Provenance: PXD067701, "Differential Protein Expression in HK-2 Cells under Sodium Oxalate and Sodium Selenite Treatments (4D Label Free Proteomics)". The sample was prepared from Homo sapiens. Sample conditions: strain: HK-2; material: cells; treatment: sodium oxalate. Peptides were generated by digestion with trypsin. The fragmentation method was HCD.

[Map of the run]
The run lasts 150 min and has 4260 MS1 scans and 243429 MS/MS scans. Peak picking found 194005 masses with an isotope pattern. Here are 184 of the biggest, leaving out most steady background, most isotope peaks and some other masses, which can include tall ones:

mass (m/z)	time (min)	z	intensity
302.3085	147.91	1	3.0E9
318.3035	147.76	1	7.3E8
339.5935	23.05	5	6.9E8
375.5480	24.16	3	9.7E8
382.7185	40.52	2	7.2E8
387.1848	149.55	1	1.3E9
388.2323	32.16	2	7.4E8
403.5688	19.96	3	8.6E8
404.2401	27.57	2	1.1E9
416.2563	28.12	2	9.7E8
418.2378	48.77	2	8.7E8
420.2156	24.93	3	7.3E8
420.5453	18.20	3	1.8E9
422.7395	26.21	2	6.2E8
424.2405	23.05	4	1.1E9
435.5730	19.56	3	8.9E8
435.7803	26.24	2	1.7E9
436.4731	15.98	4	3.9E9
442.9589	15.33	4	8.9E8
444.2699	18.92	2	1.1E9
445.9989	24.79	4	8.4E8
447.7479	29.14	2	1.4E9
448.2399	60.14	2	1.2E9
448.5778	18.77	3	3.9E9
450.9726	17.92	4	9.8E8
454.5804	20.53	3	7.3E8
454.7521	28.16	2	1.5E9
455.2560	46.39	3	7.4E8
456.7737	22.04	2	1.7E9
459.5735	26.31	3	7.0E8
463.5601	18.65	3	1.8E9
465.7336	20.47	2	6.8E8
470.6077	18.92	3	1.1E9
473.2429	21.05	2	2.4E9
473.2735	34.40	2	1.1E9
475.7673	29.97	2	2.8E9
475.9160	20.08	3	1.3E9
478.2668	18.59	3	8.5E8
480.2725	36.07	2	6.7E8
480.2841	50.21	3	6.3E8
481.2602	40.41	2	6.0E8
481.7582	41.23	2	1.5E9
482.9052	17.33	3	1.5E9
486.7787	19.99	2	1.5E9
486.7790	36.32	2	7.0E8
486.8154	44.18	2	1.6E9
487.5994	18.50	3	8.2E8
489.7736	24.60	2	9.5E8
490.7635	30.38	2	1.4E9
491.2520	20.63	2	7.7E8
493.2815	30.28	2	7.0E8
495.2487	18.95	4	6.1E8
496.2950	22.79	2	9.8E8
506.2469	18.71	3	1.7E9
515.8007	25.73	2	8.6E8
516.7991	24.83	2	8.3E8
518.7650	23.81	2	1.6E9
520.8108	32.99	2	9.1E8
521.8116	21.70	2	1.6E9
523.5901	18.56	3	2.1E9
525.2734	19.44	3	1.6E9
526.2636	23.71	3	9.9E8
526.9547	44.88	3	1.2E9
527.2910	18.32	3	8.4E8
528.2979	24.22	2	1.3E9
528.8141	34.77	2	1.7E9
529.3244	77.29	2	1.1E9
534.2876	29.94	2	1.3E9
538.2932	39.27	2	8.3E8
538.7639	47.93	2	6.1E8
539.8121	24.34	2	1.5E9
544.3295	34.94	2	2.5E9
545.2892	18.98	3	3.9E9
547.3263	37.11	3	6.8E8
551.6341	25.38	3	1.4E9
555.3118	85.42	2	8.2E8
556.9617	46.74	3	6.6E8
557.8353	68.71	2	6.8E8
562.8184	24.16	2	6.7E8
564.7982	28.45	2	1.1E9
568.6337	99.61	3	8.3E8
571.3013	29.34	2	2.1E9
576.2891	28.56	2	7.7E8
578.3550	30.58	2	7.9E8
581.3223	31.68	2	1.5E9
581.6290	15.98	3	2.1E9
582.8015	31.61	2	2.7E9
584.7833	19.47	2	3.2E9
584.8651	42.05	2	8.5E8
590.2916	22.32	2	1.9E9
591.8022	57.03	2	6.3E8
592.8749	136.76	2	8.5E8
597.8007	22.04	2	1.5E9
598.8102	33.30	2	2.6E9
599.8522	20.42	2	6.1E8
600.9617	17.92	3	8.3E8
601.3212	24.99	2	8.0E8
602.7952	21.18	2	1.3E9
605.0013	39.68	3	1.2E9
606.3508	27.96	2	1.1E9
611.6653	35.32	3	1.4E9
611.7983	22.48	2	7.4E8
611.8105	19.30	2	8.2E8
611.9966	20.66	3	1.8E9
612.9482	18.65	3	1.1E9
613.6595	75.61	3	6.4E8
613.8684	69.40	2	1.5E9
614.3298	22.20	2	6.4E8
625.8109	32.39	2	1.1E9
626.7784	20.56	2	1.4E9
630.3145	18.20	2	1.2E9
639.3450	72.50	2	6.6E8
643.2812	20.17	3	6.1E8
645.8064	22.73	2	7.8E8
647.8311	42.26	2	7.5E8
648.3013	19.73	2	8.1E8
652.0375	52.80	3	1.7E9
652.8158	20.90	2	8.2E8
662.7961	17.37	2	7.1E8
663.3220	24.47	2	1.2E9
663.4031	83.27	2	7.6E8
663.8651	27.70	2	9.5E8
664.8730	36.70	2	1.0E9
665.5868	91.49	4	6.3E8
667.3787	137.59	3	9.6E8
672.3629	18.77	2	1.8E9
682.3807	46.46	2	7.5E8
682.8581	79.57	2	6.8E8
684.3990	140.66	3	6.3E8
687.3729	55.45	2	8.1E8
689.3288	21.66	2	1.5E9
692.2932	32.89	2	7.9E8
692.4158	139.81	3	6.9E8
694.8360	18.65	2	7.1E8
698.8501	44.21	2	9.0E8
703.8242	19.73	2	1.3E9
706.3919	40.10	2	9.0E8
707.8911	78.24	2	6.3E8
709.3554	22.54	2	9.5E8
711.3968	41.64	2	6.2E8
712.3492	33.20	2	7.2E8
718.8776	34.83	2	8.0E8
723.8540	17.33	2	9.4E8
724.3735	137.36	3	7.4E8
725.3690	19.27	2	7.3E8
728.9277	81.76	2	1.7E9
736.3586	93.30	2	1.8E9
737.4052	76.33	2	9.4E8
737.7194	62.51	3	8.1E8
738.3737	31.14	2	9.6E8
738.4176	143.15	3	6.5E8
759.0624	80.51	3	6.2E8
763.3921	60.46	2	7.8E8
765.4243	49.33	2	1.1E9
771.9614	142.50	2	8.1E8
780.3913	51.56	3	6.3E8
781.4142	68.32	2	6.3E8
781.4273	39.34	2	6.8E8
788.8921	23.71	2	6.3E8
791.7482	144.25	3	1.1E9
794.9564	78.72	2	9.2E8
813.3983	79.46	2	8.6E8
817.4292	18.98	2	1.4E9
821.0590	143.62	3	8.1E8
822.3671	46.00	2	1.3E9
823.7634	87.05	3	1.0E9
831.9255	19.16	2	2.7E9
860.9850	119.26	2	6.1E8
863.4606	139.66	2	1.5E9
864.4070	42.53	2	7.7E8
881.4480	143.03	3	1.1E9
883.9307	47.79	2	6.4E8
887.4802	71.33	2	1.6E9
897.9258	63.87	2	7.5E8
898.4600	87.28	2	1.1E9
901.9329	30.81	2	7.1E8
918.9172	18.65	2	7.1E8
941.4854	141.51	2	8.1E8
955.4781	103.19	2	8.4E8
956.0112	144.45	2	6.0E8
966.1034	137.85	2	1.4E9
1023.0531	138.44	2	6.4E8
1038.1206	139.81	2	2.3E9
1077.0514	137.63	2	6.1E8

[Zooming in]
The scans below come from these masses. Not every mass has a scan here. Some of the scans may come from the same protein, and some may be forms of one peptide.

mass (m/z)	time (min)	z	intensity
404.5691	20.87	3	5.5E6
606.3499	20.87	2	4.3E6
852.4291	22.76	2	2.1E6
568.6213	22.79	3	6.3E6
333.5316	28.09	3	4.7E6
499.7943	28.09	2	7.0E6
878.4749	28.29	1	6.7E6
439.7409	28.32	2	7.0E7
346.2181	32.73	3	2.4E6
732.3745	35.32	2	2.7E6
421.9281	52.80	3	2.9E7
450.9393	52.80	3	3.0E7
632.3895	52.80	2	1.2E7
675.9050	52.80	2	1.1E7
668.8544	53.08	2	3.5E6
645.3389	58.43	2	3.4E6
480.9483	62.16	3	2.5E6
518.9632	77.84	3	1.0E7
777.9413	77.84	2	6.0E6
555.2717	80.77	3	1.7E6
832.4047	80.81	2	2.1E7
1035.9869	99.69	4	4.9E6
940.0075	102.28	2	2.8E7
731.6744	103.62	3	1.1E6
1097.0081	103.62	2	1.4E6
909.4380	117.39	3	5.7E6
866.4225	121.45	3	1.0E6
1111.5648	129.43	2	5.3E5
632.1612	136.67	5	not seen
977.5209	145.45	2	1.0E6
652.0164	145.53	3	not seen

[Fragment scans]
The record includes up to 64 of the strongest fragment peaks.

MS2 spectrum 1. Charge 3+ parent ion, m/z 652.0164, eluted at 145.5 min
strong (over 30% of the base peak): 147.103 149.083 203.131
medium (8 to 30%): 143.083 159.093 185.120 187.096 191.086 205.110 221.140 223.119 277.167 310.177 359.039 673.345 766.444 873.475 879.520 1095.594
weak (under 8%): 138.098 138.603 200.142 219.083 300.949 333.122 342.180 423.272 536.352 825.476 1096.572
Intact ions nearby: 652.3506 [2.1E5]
Peak annotations:
159.093  immonium W
191.086  a2
219.083  b2
310.177  y2
333.122  b3
342.180  int(NIN)
423.272  y3
536.352  y4
673.345  b6
766.444  y6
879.520  y7
1095.594  y9
Call: SMNINLWSEITELLYK - 99%

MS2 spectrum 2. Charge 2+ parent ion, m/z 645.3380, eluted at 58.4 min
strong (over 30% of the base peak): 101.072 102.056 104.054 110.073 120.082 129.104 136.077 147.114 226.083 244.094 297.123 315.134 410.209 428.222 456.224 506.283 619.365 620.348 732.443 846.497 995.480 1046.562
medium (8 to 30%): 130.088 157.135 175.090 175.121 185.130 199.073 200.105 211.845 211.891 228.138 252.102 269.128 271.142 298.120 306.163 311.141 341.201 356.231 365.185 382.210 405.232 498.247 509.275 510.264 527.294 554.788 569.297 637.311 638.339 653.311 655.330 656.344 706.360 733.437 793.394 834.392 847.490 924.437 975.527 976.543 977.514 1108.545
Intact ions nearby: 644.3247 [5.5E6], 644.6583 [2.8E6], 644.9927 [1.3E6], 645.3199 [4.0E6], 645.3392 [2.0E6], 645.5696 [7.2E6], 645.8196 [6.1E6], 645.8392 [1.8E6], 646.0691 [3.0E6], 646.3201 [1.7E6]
Peak annotations:
102.056  a1
104.054  immonium M
175.121  y1
226.083  b2-H2O
244.094  b2
297.123  b3-H2O
306.163  y2
315.134  b3
405.232  y3
428.222  int(AENI)
506.283  y4
619.365  y5
732.443  y6
846.497  y7
975.527  y8
1046.562  y9
Call: ENAENILTVMR - 99%

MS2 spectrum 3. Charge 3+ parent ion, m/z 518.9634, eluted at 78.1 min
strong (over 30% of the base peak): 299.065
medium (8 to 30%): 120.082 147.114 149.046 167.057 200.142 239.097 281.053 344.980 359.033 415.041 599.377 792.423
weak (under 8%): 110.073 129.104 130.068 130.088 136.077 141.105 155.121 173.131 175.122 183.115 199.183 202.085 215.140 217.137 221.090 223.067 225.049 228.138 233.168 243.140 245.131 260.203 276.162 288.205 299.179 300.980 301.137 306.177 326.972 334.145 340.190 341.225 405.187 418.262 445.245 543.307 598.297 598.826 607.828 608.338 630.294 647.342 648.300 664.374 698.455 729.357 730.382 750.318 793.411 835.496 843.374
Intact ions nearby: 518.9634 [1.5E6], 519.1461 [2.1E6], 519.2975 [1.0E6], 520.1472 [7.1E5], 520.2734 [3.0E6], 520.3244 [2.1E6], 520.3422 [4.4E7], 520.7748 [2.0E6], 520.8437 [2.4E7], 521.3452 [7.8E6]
Peak annotations:
110.073  immonium H
129.104  y1-H2O
130.088  y1-NH3
136.077  immonium Y
147.114  y1
200.142  a2
228.138  b2
260.203  y2
341.225  b3
418.262  y7^2
543.307  y9^2
598.826  y10-H2O^2
599.377  y5
607.828  y10^2
664.374  y11^2
698.455  y6
835.496  y7
Call: NLLESYHVPELIK - 99%

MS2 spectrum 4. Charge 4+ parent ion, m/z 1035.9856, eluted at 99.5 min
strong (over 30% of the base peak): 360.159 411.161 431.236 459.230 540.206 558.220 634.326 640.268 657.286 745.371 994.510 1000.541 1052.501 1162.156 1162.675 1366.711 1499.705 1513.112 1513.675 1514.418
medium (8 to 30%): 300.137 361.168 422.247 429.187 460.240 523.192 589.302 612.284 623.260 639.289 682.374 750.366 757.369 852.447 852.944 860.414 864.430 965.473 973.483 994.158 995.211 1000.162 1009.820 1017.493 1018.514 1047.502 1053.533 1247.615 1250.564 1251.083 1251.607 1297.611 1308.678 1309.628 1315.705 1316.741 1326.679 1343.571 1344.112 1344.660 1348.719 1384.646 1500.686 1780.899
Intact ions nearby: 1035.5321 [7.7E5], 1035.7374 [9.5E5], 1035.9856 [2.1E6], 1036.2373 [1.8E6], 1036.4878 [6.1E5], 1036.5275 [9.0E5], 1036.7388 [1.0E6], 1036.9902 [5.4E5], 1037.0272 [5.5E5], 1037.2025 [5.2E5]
Peak annotations:
300.137  int(GNQ)
360.159  int(PFD)
422.247  y3
429.187  b4
459.230  int(VPFD)
540.206  b5-H2O
558.220  b5
634.326  y5
639.289  b6-H2O
640.268  b6-NH3
657.286  b6
745.371  y6-H2O
864.430  y7
965.473  y8
1047.502  y19^2
1052.501  y9
1251.083  y22^2
1297.611  y12
1344.112  y23^2
1384.646  y13
1500.686  b26-H2O^2
Call: EGNQEVPFDVPELWYEDEKHSLN(deam)SSSASTTEPDFQK - 65%; alternatively EGNQEVPFDVPELWYEDEKHSLNSSSASTTEPDFQK at M+1 - 15%
The extra dalton could be deamidation or an isotope peak.

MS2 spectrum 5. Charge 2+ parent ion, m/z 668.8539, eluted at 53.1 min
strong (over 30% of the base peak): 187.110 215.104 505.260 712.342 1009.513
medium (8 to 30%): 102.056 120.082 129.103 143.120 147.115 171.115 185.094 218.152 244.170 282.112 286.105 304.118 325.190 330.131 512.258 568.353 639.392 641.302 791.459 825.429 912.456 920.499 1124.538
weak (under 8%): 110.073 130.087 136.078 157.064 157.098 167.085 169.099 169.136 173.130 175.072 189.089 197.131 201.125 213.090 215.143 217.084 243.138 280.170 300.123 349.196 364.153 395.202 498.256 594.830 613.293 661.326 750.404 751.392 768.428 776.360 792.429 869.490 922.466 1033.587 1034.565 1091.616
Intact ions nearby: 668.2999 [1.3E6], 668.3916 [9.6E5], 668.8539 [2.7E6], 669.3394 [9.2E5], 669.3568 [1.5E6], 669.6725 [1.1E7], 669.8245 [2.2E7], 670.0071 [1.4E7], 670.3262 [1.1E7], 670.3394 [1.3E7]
Peak annotations:
102.056  immonium E
129.103  y1-H2O
130.087  y1-NH3
147.115  y1
157.064  b2-H2O
175.072  b2
286.105  b3-H2O
304.118  b3
791.459  y7
920.499  y8
1033.587  y9
Call: SSELESTLETLK - 85%

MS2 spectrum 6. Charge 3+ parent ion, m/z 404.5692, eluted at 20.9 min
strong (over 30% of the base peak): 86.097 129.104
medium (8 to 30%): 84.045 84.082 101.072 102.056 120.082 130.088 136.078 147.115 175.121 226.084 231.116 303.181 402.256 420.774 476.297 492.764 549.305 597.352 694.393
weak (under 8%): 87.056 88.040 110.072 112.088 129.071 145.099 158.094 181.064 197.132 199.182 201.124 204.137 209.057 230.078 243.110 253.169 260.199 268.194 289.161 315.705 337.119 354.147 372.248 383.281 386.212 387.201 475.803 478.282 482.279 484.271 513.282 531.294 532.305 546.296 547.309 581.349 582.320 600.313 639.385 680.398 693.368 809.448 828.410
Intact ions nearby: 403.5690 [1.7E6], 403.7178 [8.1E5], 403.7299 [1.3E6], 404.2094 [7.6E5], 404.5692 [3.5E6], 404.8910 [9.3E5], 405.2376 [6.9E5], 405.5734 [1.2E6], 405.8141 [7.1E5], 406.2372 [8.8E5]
Peak annotations:
84.045  immonium E-H2O
84.082  immonium K-NH3
86.097  immonium L/I
87.056  immonium N
88.040  immonium D
101.072  immonium Q
102.056  a1
112.088  immonium R-NH3
129.104  y1-H2O
130.088  y1-NH3
147.115  y1
226.084  b2-H2O
260.199  y2
315.705  y5^2
354.147  b3-H2O
372.248  y6^2
420.774  y7^2
475.803  y8-H2O^2
476.297  y8-NH3^2
482.279  int(PIRD)
581.349  int(PIRDV)
Call: ENQPIRDVLK - 99%

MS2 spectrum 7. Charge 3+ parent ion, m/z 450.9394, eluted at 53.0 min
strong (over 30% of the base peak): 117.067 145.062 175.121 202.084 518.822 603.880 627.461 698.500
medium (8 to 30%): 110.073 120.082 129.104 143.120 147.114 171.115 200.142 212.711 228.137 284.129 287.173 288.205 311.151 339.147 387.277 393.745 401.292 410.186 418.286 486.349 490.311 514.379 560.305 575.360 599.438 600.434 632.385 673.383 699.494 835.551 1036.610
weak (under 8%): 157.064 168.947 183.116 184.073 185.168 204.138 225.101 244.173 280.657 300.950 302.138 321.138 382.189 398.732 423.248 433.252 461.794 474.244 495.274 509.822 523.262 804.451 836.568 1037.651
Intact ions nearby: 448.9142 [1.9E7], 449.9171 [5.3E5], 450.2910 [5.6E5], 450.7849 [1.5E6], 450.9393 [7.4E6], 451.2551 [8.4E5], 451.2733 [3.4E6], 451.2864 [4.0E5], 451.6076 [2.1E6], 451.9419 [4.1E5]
Peak annotations:
110.073  immonium H
117.067  a2
143.120  int(GL-CO)
145.062  b2
171.115  int(GL)
175.121  y1
184.073  b3-H2O
202.084  b3
225.101  int(SH)
228.137  int(GGL)
288.205  y2
339.147  int(GGSH)
401.292  y3
418.286  y7^2
461.794  y8^2
490.311  y9^2
509.822  y10-H2O^2
514.379  y4
518.822  y10^2
575.360  y11^2
603.880  y12^2
627.461  y5
632.385  y13^2
698.500  y6
835.551  y7
Call: SGGLGGSHALLLLR - 99%

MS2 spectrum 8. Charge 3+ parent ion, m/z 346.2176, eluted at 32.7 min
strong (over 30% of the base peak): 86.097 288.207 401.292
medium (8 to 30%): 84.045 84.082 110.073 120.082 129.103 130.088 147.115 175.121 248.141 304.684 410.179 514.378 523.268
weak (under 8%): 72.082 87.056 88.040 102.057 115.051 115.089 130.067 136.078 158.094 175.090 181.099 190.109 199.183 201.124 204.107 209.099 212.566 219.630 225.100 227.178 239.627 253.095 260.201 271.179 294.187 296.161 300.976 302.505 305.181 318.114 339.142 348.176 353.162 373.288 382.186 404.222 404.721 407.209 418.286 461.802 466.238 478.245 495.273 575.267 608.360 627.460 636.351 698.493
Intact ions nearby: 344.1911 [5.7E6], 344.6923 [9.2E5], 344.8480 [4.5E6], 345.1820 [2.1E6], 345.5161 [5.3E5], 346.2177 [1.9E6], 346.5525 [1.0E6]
Relative to scan 7, the neutral mass is about 314.17 Da lighter. Recurring here: scan 7's y1, y2, y3, y4, y5, y6, y7^2 and y8^2.
Peak annotations:
86.097  immonium L/I
87.056  a2
110.073  immonium H
115.051  b2
158.094  y1-NH3
175.121  y1
199.183  int(LL-CO)
225.100  int(SH)
227.178  int(LL)
271.179  y2-NH3
288.207  y2
339.142  b4
353.162  int(GSHA)
382.186  a5
401.292  y3
410.179  b5
418.286  y7^2
461.802  y8^2
495.273  a6
514.378  y4
523.268  b6
608.360  a7
627.460  y5
636.351  b7
698.493  y6
Call: GGSHALLLLR - 99%

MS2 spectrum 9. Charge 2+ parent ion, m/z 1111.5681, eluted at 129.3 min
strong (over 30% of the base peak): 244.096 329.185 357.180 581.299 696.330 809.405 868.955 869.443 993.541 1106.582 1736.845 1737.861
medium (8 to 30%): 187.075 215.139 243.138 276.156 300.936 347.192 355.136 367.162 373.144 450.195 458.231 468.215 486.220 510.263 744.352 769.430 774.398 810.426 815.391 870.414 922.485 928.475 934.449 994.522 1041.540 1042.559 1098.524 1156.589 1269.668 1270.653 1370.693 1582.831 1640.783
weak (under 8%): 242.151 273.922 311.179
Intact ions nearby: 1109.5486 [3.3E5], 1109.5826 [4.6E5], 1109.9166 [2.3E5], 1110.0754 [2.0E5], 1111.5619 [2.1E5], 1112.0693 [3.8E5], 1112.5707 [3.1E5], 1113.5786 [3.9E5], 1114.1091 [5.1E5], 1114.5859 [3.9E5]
Peak annotations:
187.075  b2
215.139  int(IE-CO)
242.151  int(AGI)
243.138  int(IE)
244.096  b3
276.156  y2
329.185  y3-H2O
347.192  y3
357.180  b4
367.162  int(PGPD)
468.215  b5-H2O
486.220  b5
510.263  y4
581.299  y5
696.330  y6
809.405  y7
868.955  y16^2
922.485  y8
993.541  y9
1269.668  y11
1370.693  y12
1582.831  y14
1736.845  y16
1737.861  y16 isotope
Call: DAGIEPGPDTYLALLN(deam)AYAEK - 99%

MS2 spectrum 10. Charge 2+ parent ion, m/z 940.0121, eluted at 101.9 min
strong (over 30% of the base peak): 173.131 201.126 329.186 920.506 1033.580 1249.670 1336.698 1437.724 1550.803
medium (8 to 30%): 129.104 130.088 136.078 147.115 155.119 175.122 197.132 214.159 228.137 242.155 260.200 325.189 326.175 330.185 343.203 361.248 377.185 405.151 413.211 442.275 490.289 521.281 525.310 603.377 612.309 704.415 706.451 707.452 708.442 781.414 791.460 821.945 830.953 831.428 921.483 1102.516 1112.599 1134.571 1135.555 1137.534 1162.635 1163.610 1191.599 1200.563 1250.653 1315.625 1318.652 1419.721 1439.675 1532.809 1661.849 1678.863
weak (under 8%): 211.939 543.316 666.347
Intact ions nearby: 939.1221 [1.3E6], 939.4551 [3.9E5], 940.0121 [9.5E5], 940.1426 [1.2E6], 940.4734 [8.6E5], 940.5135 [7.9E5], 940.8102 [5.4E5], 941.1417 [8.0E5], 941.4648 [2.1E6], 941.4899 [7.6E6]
Against scan 5, the neutral mass is about 542.32 Da heavier. The peaks in common include that scan's y1, y7, y8 and y9.
Peak annotations:
129.104  y1-H2O
130.088  y1-NH3
147.115  y1
173.131  a2
201.126  b2
228.137  int(VQ)
260.200  y2
325.189  int(QLT-H2O)
329.186  b3
343.203  int(QLT)
361.248  y3
442.275  b4
490.289  y4
525.310  b5-H2O
543.316  b5
603.377  y5
704.415  y6
791.460  y7
830.953  y15-H2O^2
831.428  y15-NH3^2
920.506  y8
1033.580  y9
1162.635  y10
1249.670  y11
1336.698  y12
1419.721  y13-H2O
1437.724  y13
1532.809  y14-H2O
1550.803  y14
1661.849  y15-NH3
1678.863  y15
Call: TVQLTSSELESTLETLK - 99%

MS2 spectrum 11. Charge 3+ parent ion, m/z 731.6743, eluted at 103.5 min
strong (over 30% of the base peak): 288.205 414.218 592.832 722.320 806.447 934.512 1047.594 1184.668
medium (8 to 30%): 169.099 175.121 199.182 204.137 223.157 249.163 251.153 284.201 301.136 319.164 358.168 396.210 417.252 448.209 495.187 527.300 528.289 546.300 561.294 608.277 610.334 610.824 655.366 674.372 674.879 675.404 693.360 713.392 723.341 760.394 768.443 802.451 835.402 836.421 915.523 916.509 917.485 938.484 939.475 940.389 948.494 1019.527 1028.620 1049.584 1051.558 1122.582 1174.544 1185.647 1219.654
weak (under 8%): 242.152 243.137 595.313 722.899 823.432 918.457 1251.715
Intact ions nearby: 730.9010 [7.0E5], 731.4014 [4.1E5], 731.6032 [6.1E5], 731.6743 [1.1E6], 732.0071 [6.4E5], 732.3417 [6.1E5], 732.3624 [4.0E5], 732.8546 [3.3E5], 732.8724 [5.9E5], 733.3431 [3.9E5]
Peak annotations:
175.121  y1
495.187  y3
608.277  y4
722.320  y5
835.402  y6
940.389  b9
948.494  y7
1019.527  y8
Call: YESDMVTGGYAALINLC(cam)C(cam)R - 90%

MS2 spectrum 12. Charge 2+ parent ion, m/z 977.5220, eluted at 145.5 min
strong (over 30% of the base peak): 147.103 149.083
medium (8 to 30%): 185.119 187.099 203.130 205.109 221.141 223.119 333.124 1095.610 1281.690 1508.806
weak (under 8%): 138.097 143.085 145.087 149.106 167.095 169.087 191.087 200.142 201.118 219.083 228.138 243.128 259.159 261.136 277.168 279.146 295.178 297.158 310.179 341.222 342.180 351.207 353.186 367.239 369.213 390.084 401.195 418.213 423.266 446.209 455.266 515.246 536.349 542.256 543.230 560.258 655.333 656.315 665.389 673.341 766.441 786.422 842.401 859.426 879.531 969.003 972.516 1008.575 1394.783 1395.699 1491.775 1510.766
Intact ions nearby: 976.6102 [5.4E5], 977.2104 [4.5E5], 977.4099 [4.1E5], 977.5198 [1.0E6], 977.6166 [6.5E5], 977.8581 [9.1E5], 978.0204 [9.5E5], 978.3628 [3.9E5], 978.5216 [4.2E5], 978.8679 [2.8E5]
The same neutral mass as scan 1, in a different charge state and at about the same time. Recurring here: that scan's b3, b6, y2, y3, y4, y6, y7 and y9.
Peak annotations:
191.087  a2
219.083  b2
310.179  y2
333.124  b3
341.222  int(INL)
342.180  int(NIN)
423.266  y3
446.209  b4
455.266  int(NINL)
536.349  y4
542.256  b5-H2O
543.230  b5-NH3
560.258  b5
655.333  b6-H2O
656.315  b6-NH3
665.389  y5
673.341  b6
766.441  y6
842.401  b7-NH3
859.426  b7
879.531  y7
969.003  precursor-NH3^2
1008.575  y8
1095.610  y9
1281.690  y10
1394.783  y11
1491.775  y12-NH3
1508.806  y12
Call: SMNINLWSEITELLYK - 99%

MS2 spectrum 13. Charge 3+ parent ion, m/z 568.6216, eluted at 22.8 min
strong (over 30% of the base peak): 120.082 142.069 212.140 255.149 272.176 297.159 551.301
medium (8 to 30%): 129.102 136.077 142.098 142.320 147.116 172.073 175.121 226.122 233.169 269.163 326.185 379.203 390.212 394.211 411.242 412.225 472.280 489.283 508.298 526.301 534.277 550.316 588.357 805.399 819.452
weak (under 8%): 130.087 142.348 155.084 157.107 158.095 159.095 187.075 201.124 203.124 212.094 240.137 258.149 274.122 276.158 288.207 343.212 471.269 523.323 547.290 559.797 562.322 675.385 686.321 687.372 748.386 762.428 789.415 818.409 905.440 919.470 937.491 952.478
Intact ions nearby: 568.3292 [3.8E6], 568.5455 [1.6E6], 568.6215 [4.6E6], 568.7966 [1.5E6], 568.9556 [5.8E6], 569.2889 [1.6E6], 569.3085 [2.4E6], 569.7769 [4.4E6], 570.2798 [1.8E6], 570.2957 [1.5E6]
Peak annotations:
120.082  immonium F
129.102  y1-H2O
130.087  y1-NH3
147.116  y1
233.169  a2
258.149  y2-H2O
276.158  y2
472.280  y4
686.321  b5
687.372  y6
818.409  y7
919.470  y8
Call: FLQHC(cam)VTMNTPVEK - 90%

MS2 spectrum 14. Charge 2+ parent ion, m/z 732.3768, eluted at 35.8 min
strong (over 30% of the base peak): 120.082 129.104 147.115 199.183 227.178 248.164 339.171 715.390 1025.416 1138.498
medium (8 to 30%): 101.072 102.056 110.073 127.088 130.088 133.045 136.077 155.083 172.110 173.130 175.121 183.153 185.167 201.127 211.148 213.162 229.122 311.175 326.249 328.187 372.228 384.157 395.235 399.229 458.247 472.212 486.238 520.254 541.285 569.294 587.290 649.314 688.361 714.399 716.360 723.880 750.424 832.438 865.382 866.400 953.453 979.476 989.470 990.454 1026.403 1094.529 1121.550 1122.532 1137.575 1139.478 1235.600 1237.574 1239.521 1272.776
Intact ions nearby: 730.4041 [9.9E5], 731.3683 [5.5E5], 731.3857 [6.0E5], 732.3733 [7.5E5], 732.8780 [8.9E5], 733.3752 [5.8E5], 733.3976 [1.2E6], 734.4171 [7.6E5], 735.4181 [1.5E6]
Peak annotations:
101.072  immonium Q
102.056  immonium E
129.104  y1-H2O
130.088  y1-NH3
133.045  immonium C(cam)
147.115  y1
199.183  a2
227.178  b2
326.249  b3
520.254  y4
649.314  y5
865.382  y7
1025.416  y8
1138.498  y9
1237.574  y10
Call: ILVLC(cam)SEENMQK - 99%

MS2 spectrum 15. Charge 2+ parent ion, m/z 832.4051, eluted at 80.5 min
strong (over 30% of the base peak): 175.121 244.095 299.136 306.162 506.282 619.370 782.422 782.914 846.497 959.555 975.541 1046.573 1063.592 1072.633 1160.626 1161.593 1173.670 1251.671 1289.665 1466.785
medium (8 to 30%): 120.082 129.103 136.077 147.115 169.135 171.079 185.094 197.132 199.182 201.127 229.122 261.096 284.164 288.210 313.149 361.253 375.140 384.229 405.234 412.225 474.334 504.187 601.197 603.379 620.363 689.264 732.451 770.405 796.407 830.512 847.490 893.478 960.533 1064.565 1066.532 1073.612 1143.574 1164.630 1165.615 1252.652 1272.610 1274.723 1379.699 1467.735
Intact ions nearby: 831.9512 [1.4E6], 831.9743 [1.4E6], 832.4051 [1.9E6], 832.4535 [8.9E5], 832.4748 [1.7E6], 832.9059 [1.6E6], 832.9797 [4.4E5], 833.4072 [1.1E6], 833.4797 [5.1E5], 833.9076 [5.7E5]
Relative to scan 2, this peptide measures about 374.13 Da heavier. The peaks in common include that scan's y2, y3, y4, y5, y6, y7, y8 and y9. Moved by the same mass: that scan's b3 to 689.264 (b7 here).
Peak annotations:
175.121  y1
201.127  int(TV)
244.095  b3
261.096  int(ME)
306.162  y2
375.140  b4
405.234  y3
504.187  b5
506.282  y4
601.197  b6-NH3
619.370  y5
689.264  b7
732.451  y6
846.497  y7
975.541  y8
1046.573  y9
1160.626  y10
1289.665  y11
Call: AGDMENAENILTVMR - 99%

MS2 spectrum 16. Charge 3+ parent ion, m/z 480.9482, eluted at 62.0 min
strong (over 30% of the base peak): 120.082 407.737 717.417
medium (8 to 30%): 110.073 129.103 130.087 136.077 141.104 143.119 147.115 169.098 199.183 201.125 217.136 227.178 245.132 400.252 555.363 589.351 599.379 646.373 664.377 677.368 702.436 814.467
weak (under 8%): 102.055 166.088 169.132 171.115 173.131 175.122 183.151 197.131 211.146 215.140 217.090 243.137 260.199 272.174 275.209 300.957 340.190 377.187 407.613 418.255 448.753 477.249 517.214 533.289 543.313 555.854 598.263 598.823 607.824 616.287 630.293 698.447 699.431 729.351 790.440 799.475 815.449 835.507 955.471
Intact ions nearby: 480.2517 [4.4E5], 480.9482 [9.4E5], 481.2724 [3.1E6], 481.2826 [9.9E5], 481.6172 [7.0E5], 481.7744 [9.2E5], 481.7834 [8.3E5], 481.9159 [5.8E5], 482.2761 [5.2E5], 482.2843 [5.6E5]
Compared with scan 3, the neutral mass is about 114.05 Da lighter. Shared peaks include scan 3's y2, y5, y6, y7, y7^2, y9^2, y10^2 and y11^2. Shifted by that mass: scan 3's b3 to 227.178 (b2 here).
Peak annotations:
102.055  immonium E
110.073  immonium H
129.103  y1-H2O
130.087  y1-NH3
136.077  immonium Y
147.115  y1
199.183  a2
227.178  b2
260.199  y2
340.190  int(PEL)
418.255  y7^2
543.313  y9^2
598.823  y10-H2O^2
599.379  y5
607.824  y10^2
664.377  y11^2
698.447  y6
835.507  y7
Call: LLESYHVPELIK - 99%

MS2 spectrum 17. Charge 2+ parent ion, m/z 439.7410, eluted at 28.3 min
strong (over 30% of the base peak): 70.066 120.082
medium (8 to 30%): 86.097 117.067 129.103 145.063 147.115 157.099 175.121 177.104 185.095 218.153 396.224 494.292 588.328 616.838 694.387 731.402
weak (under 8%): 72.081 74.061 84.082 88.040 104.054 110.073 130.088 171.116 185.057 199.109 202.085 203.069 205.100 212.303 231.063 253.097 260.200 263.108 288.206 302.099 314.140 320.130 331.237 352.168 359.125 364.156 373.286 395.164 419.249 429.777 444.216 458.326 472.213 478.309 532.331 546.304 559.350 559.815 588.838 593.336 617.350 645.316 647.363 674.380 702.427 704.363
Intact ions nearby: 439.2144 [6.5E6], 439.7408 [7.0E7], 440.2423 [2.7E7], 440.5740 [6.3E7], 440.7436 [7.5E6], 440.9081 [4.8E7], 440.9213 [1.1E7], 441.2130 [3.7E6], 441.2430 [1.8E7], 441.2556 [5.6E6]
Peak annotations:
70.066  immonium P
74.061  immonium T
84.082  immonium K-NH3
86.097  immonium L/I
88.040  immonium D
120.082  immonium F
129.103  y1-H2O
130.088  y1-NH3
147.115  y1
157.099  a2
171.116  int(PT-CO)
185.095  b2
199.109  int(PT)
218.153  y2
263.108  int(DF)
314.140  int(PTD)
331.237  y3
364.156  int(TDF)
396.224  y7^2
478.309  y4
593.336  y5
694.387  y6
Call: SPTDFLAK - 99%

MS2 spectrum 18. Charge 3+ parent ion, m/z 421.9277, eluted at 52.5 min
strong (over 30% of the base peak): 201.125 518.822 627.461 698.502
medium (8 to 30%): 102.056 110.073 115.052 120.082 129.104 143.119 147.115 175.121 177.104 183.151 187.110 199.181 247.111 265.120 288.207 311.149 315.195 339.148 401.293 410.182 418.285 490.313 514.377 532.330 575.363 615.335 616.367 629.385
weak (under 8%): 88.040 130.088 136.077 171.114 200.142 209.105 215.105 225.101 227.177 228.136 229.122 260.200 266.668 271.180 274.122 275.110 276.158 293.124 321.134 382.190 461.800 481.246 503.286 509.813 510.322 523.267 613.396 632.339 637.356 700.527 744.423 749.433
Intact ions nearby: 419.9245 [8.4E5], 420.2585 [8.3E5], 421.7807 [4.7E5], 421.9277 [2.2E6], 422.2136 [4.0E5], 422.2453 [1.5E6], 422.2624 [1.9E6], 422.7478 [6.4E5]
Compared with scan 7, the neutral mass is about 87.04 Da lighter. The two peak together, so the shorter may have broken off the longer in the ion source. Recurring here: that scan's y4, y5, y6, y7^2, y8^2, y9^2, y10^2 and y11^2. Shifted by that mass: that scan's b3 to 115.052 (b2 here).
Peak annotations:
110.073  immonium H
115.052  b2
143.119  int(GL-CO)
171.114  int(GL)
175.121  y1
199.181  int(LL-CO)
200.142  a3
209.105  int(HA)
225.101  int(SH)
227.177  int(LL)
228.136  b3
271.180  y2-NH3
288.207  y2
339.148  int(GGSH)
401.293  y3
418.285  y7^2
461.800  y8^2
490.313  y9^2
509.813  y10-H2O^2
514.377  y4
518.822  y10^2
575.363  y11^2
627.461  y5
698.502  y6
Call: GGLGGSHALLLLR - 99%

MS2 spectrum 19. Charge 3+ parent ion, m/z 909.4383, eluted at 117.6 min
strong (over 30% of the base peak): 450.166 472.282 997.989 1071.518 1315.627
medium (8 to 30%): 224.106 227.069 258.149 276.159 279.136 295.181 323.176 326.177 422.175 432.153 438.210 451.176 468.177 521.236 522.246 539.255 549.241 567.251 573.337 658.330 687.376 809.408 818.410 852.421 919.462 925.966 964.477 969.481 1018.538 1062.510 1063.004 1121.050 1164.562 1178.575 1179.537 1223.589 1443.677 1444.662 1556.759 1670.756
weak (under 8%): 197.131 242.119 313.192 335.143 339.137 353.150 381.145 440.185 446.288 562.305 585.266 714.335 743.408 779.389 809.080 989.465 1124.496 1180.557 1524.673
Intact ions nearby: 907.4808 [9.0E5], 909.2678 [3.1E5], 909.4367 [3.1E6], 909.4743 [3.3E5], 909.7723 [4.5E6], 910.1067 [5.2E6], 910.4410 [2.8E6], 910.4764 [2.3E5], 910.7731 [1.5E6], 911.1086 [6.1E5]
Compared with scan 13, the neutral mass is about 1022.45 Da heavier. The peaks in common include scan 13's y2, y4, y6, y7 and y8.
Peak annotations:
197.131  int(PV)
227.069  b2-H2O
258.149  y2-H2O
276.159  y2
326.177  int(PVE)
381.145  b4-H2O
468.177  b5-H2O
472.282  y4
567.251  b6-H2O
573.337  y5
585.266  b6
658.330  y11^2
687.376  y6
818.410  y7
852.421  y14^2
919.462  y8
925.966  y15^2
969.481  y16^2
989.465  y17-NH3^2
997.989  y17^2
1018.538  y9
1062.510  y18-H2O^2
1063.004  y18-NH3^2
1071.518  y18^2
1121.050  y19^2
1164.562  y20^2
1178.575  y10
1315.627  y11
1443.677  y12
1556.759  y13
Call: EDGPSVFGSFFLQHC(cam)VTMNTPVEK - 99%

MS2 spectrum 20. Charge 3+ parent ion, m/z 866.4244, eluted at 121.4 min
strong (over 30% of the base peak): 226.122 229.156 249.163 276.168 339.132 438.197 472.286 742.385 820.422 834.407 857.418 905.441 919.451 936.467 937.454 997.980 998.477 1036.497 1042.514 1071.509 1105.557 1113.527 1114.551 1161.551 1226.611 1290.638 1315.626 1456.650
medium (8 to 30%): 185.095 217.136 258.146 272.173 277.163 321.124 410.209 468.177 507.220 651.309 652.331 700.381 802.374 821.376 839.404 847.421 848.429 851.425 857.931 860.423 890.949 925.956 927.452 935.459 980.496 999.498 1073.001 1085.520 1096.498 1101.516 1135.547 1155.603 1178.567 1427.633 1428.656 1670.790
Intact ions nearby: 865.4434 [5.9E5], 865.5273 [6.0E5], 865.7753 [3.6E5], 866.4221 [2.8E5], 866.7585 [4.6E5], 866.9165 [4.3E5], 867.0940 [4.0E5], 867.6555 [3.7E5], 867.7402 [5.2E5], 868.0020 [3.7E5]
Against scan 19, this peptide measures about 129.04 Da lighter. The peaks in common include that scan's y4, y8, y10, y11, y15^2, y17^2 and y18^2.
Peak annotations:
258.146  y2-H2O
339.132  b4-H2O
438.197  b5-H2O
472.286  y4
860.423  precursor-H2O^3
919.451  y8
925.956  y15^2
997.980  y17^2
998.477  y17^2 isotope
1071.509  y18^2
1161.551  b21^2
1178.567  y10
1315.626  y11
Call: DGPSVFGSFFLQHC(cam)VTMNTPVEK - 90%

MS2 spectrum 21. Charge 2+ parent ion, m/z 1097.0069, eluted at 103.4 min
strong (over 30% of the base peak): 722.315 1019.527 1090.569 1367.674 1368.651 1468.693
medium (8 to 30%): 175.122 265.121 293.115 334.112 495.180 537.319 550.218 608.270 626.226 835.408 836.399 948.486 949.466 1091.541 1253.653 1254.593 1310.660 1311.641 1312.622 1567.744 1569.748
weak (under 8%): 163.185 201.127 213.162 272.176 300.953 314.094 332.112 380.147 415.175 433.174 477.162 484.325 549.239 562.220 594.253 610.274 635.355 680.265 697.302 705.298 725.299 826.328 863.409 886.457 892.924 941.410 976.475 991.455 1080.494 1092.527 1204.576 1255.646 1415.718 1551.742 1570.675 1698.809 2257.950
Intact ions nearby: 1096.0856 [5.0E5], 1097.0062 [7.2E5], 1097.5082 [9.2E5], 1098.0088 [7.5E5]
Same neutral mass as scan 11, at another charge and at about the same time. The peaks in common include scan 11's y1, y4, y5, y6, y7 and y8.
Peak annotations:
175.122  y1
201.127  int(VT)
265.121  a2
293.115  b2
332.112  int(ESD)
334.112  int(SDM)
380.147  b3
477.162  b4-H2O
495.180  b4
608.270  y4
626.226  b5
705.298  y5-NH3
722.315  y5
725.299  b6
826.328  b7
835.408  y6
948.486  y7
1019.527  y8
1090.569  y9
1310.660  y11
1367.674  y12
1468.693  y13
1567.744  y14
1698.809  b16
Call: YESDMVTGGYAALINLC(cam)C(cam)R - 99%

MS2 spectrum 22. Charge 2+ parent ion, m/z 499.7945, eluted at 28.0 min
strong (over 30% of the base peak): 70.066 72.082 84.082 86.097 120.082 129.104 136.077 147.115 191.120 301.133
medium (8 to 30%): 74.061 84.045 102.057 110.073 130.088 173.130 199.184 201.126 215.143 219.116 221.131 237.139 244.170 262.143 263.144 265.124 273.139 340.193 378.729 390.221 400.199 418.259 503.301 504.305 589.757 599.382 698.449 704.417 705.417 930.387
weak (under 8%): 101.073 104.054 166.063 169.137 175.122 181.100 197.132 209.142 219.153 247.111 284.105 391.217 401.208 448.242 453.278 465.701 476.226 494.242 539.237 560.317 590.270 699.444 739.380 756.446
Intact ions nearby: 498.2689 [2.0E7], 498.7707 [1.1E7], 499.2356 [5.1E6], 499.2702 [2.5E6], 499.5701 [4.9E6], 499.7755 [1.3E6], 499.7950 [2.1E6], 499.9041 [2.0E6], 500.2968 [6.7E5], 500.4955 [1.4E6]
Compared with scan 16, this peptide measures about 442.25 Da lighter. Shared peaks include scan 16's y1, y5, y6 and y7^2.
Peak annotations:
70.066  immonium P
72.082  immonium V
84.045  immonium E-H2O
84.082  immonium K-NH3
86.097  immonium L/I
102.057  immonium E
110.073  immonium H
129.104  y1-H2O
130.088  y1-NH3
136.077  immonium Y
147.115  y1
169.137  int(VP-CO)
197.132  int(VP)
209.142  int(HV-CO)
237.139  int(HV)
273.139  a2
301.133  b2
340.193  int(PEL)
400.199  b3
418.259  y7^2
453.278  int(PELI)
599.382  y5
698.449  y6
739.380  b6
Call: YHVPELIK - 98%

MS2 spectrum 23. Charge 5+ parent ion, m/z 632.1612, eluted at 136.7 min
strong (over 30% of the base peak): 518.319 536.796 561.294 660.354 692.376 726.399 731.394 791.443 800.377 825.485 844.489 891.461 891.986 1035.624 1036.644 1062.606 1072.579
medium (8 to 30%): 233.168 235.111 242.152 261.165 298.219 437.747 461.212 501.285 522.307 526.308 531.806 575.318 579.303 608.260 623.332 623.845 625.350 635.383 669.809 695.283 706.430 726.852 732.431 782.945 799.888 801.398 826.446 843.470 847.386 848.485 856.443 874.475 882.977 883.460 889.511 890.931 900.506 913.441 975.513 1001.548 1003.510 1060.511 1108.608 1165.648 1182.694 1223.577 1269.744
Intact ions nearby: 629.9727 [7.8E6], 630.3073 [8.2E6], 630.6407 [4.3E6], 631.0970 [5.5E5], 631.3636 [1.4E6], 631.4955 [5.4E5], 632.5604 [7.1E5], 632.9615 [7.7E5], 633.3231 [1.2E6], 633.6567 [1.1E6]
Peak annotations:
242.152  b2
437.747  b8-H2O^2
518.319  y9^2
526.308  y4
531.806  b10^2
579.303  b5
692.376  b6
791.443  b7
825.485  y7
874.475  b8-H2O
882.977  y16-NH3^2
1035.624  y9
1062.606  b10
1165.648  y10-NH3
1182.694  y10
1269.744  y11
Call: QLHEAIVTLGLAEPSTNISFPLVTVHLEK - 90%

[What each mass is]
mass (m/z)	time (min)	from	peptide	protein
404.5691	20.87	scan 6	ENQPIRDVLK	LRPPRC
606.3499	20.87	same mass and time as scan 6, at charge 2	ENQPIRDVLK	LRPPRC
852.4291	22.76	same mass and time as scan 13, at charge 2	FLQHC(cam)VTMNTPVEK	LRPPRC
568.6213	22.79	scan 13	FLQHC(cam)VTMNTPVEK	LRPPRC
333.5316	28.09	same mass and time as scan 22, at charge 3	YHVPELIK	LRPPRC
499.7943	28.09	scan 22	YHVPELIK	LRPPRC
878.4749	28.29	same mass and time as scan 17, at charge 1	SPTDFLAK	LRPPRC
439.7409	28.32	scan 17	SPTDFLAK	LRPPRC
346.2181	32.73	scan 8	GGSHALLLLR	LRPPRC
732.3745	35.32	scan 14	ILVLC(cam)SEENMQK	LRPPRC
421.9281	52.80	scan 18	GGLGGSHALLLLR	LRPPRC
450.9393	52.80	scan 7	SGGLGGSHALLLLR	LRPPRC
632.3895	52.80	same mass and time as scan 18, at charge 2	GGLGGSHALLLLR	LRPPRC
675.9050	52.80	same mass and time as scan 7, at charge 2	SGGLGGSHALLLLR	LRPPRC
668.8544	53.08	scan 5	SSELESTLETLK	LRPPRC
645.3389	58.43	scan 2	ENAENILTVMR	LRPPRC
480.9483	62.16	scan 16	LLESYHVPELIK	LRPPRC
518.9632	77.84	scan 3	NLLESYHVPELIK	LRPPRC
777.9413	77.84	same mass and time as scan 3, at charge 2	NLLESYHVPELIK	LRPPRC
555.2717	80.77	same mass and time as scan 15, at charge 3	AGDMENAENILTVMR	LRPPRC
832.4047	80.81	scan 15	AGDMENAENILTVMR	LRPPRC
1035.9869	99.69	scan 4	EGNQEVPFDVPELWYEDEKHSLN(deam)SSSASTTEPDFQK (uncertain)	LRPPRC, if the peptide is right
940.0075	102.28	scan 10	TVQLTSSELESTLETLK	LRPPRC
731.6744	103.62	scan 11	YESDMVTGGYAALINLC(cam)C(cam)R	LRPPRC
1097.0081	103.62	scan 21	YESDMVTGGYAALINLC(cam)C(cam)R	LRPPRC
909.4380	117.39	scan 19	EDGPSVFGSFFLQHC(cam)VTMNTPVEK	LRPPRC
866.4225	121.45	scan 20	DGPSVFGSFFLQHC(cam)VTMNTPVEK	LRPPRC
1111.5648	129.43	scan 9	DAGIEPGPDTYLALLN(deam)AYAEK	LRPPRC
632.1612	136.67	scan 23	QLHEAIVTLGLAEPSTNISFPLVTVHLEK	LRPPRC
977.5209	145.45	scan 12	SMNINLWSEITELLYK	LRPPRC
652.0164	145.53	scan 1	SMNINLWSEITELLYK	LRPPRC

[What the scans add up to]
- Scans 1, 2, 3, 5, 6, 7, 8, 9, 10, 11, 12, 13, 14, 15, 16, 17, 18, 19, 20, 21, 22 and 23: 20 peptides of Leucine-rich PPR motif-containing protein, mitochondrial (LRPPRC, P42704). These scans cover residues 115-128, 180-187, 245-280, 366-389, 551-566, 628-640, 656-672, 674-683, 686-697, 705-723 and 807-835 of its 1394 residues. Scan 4 may belong here too.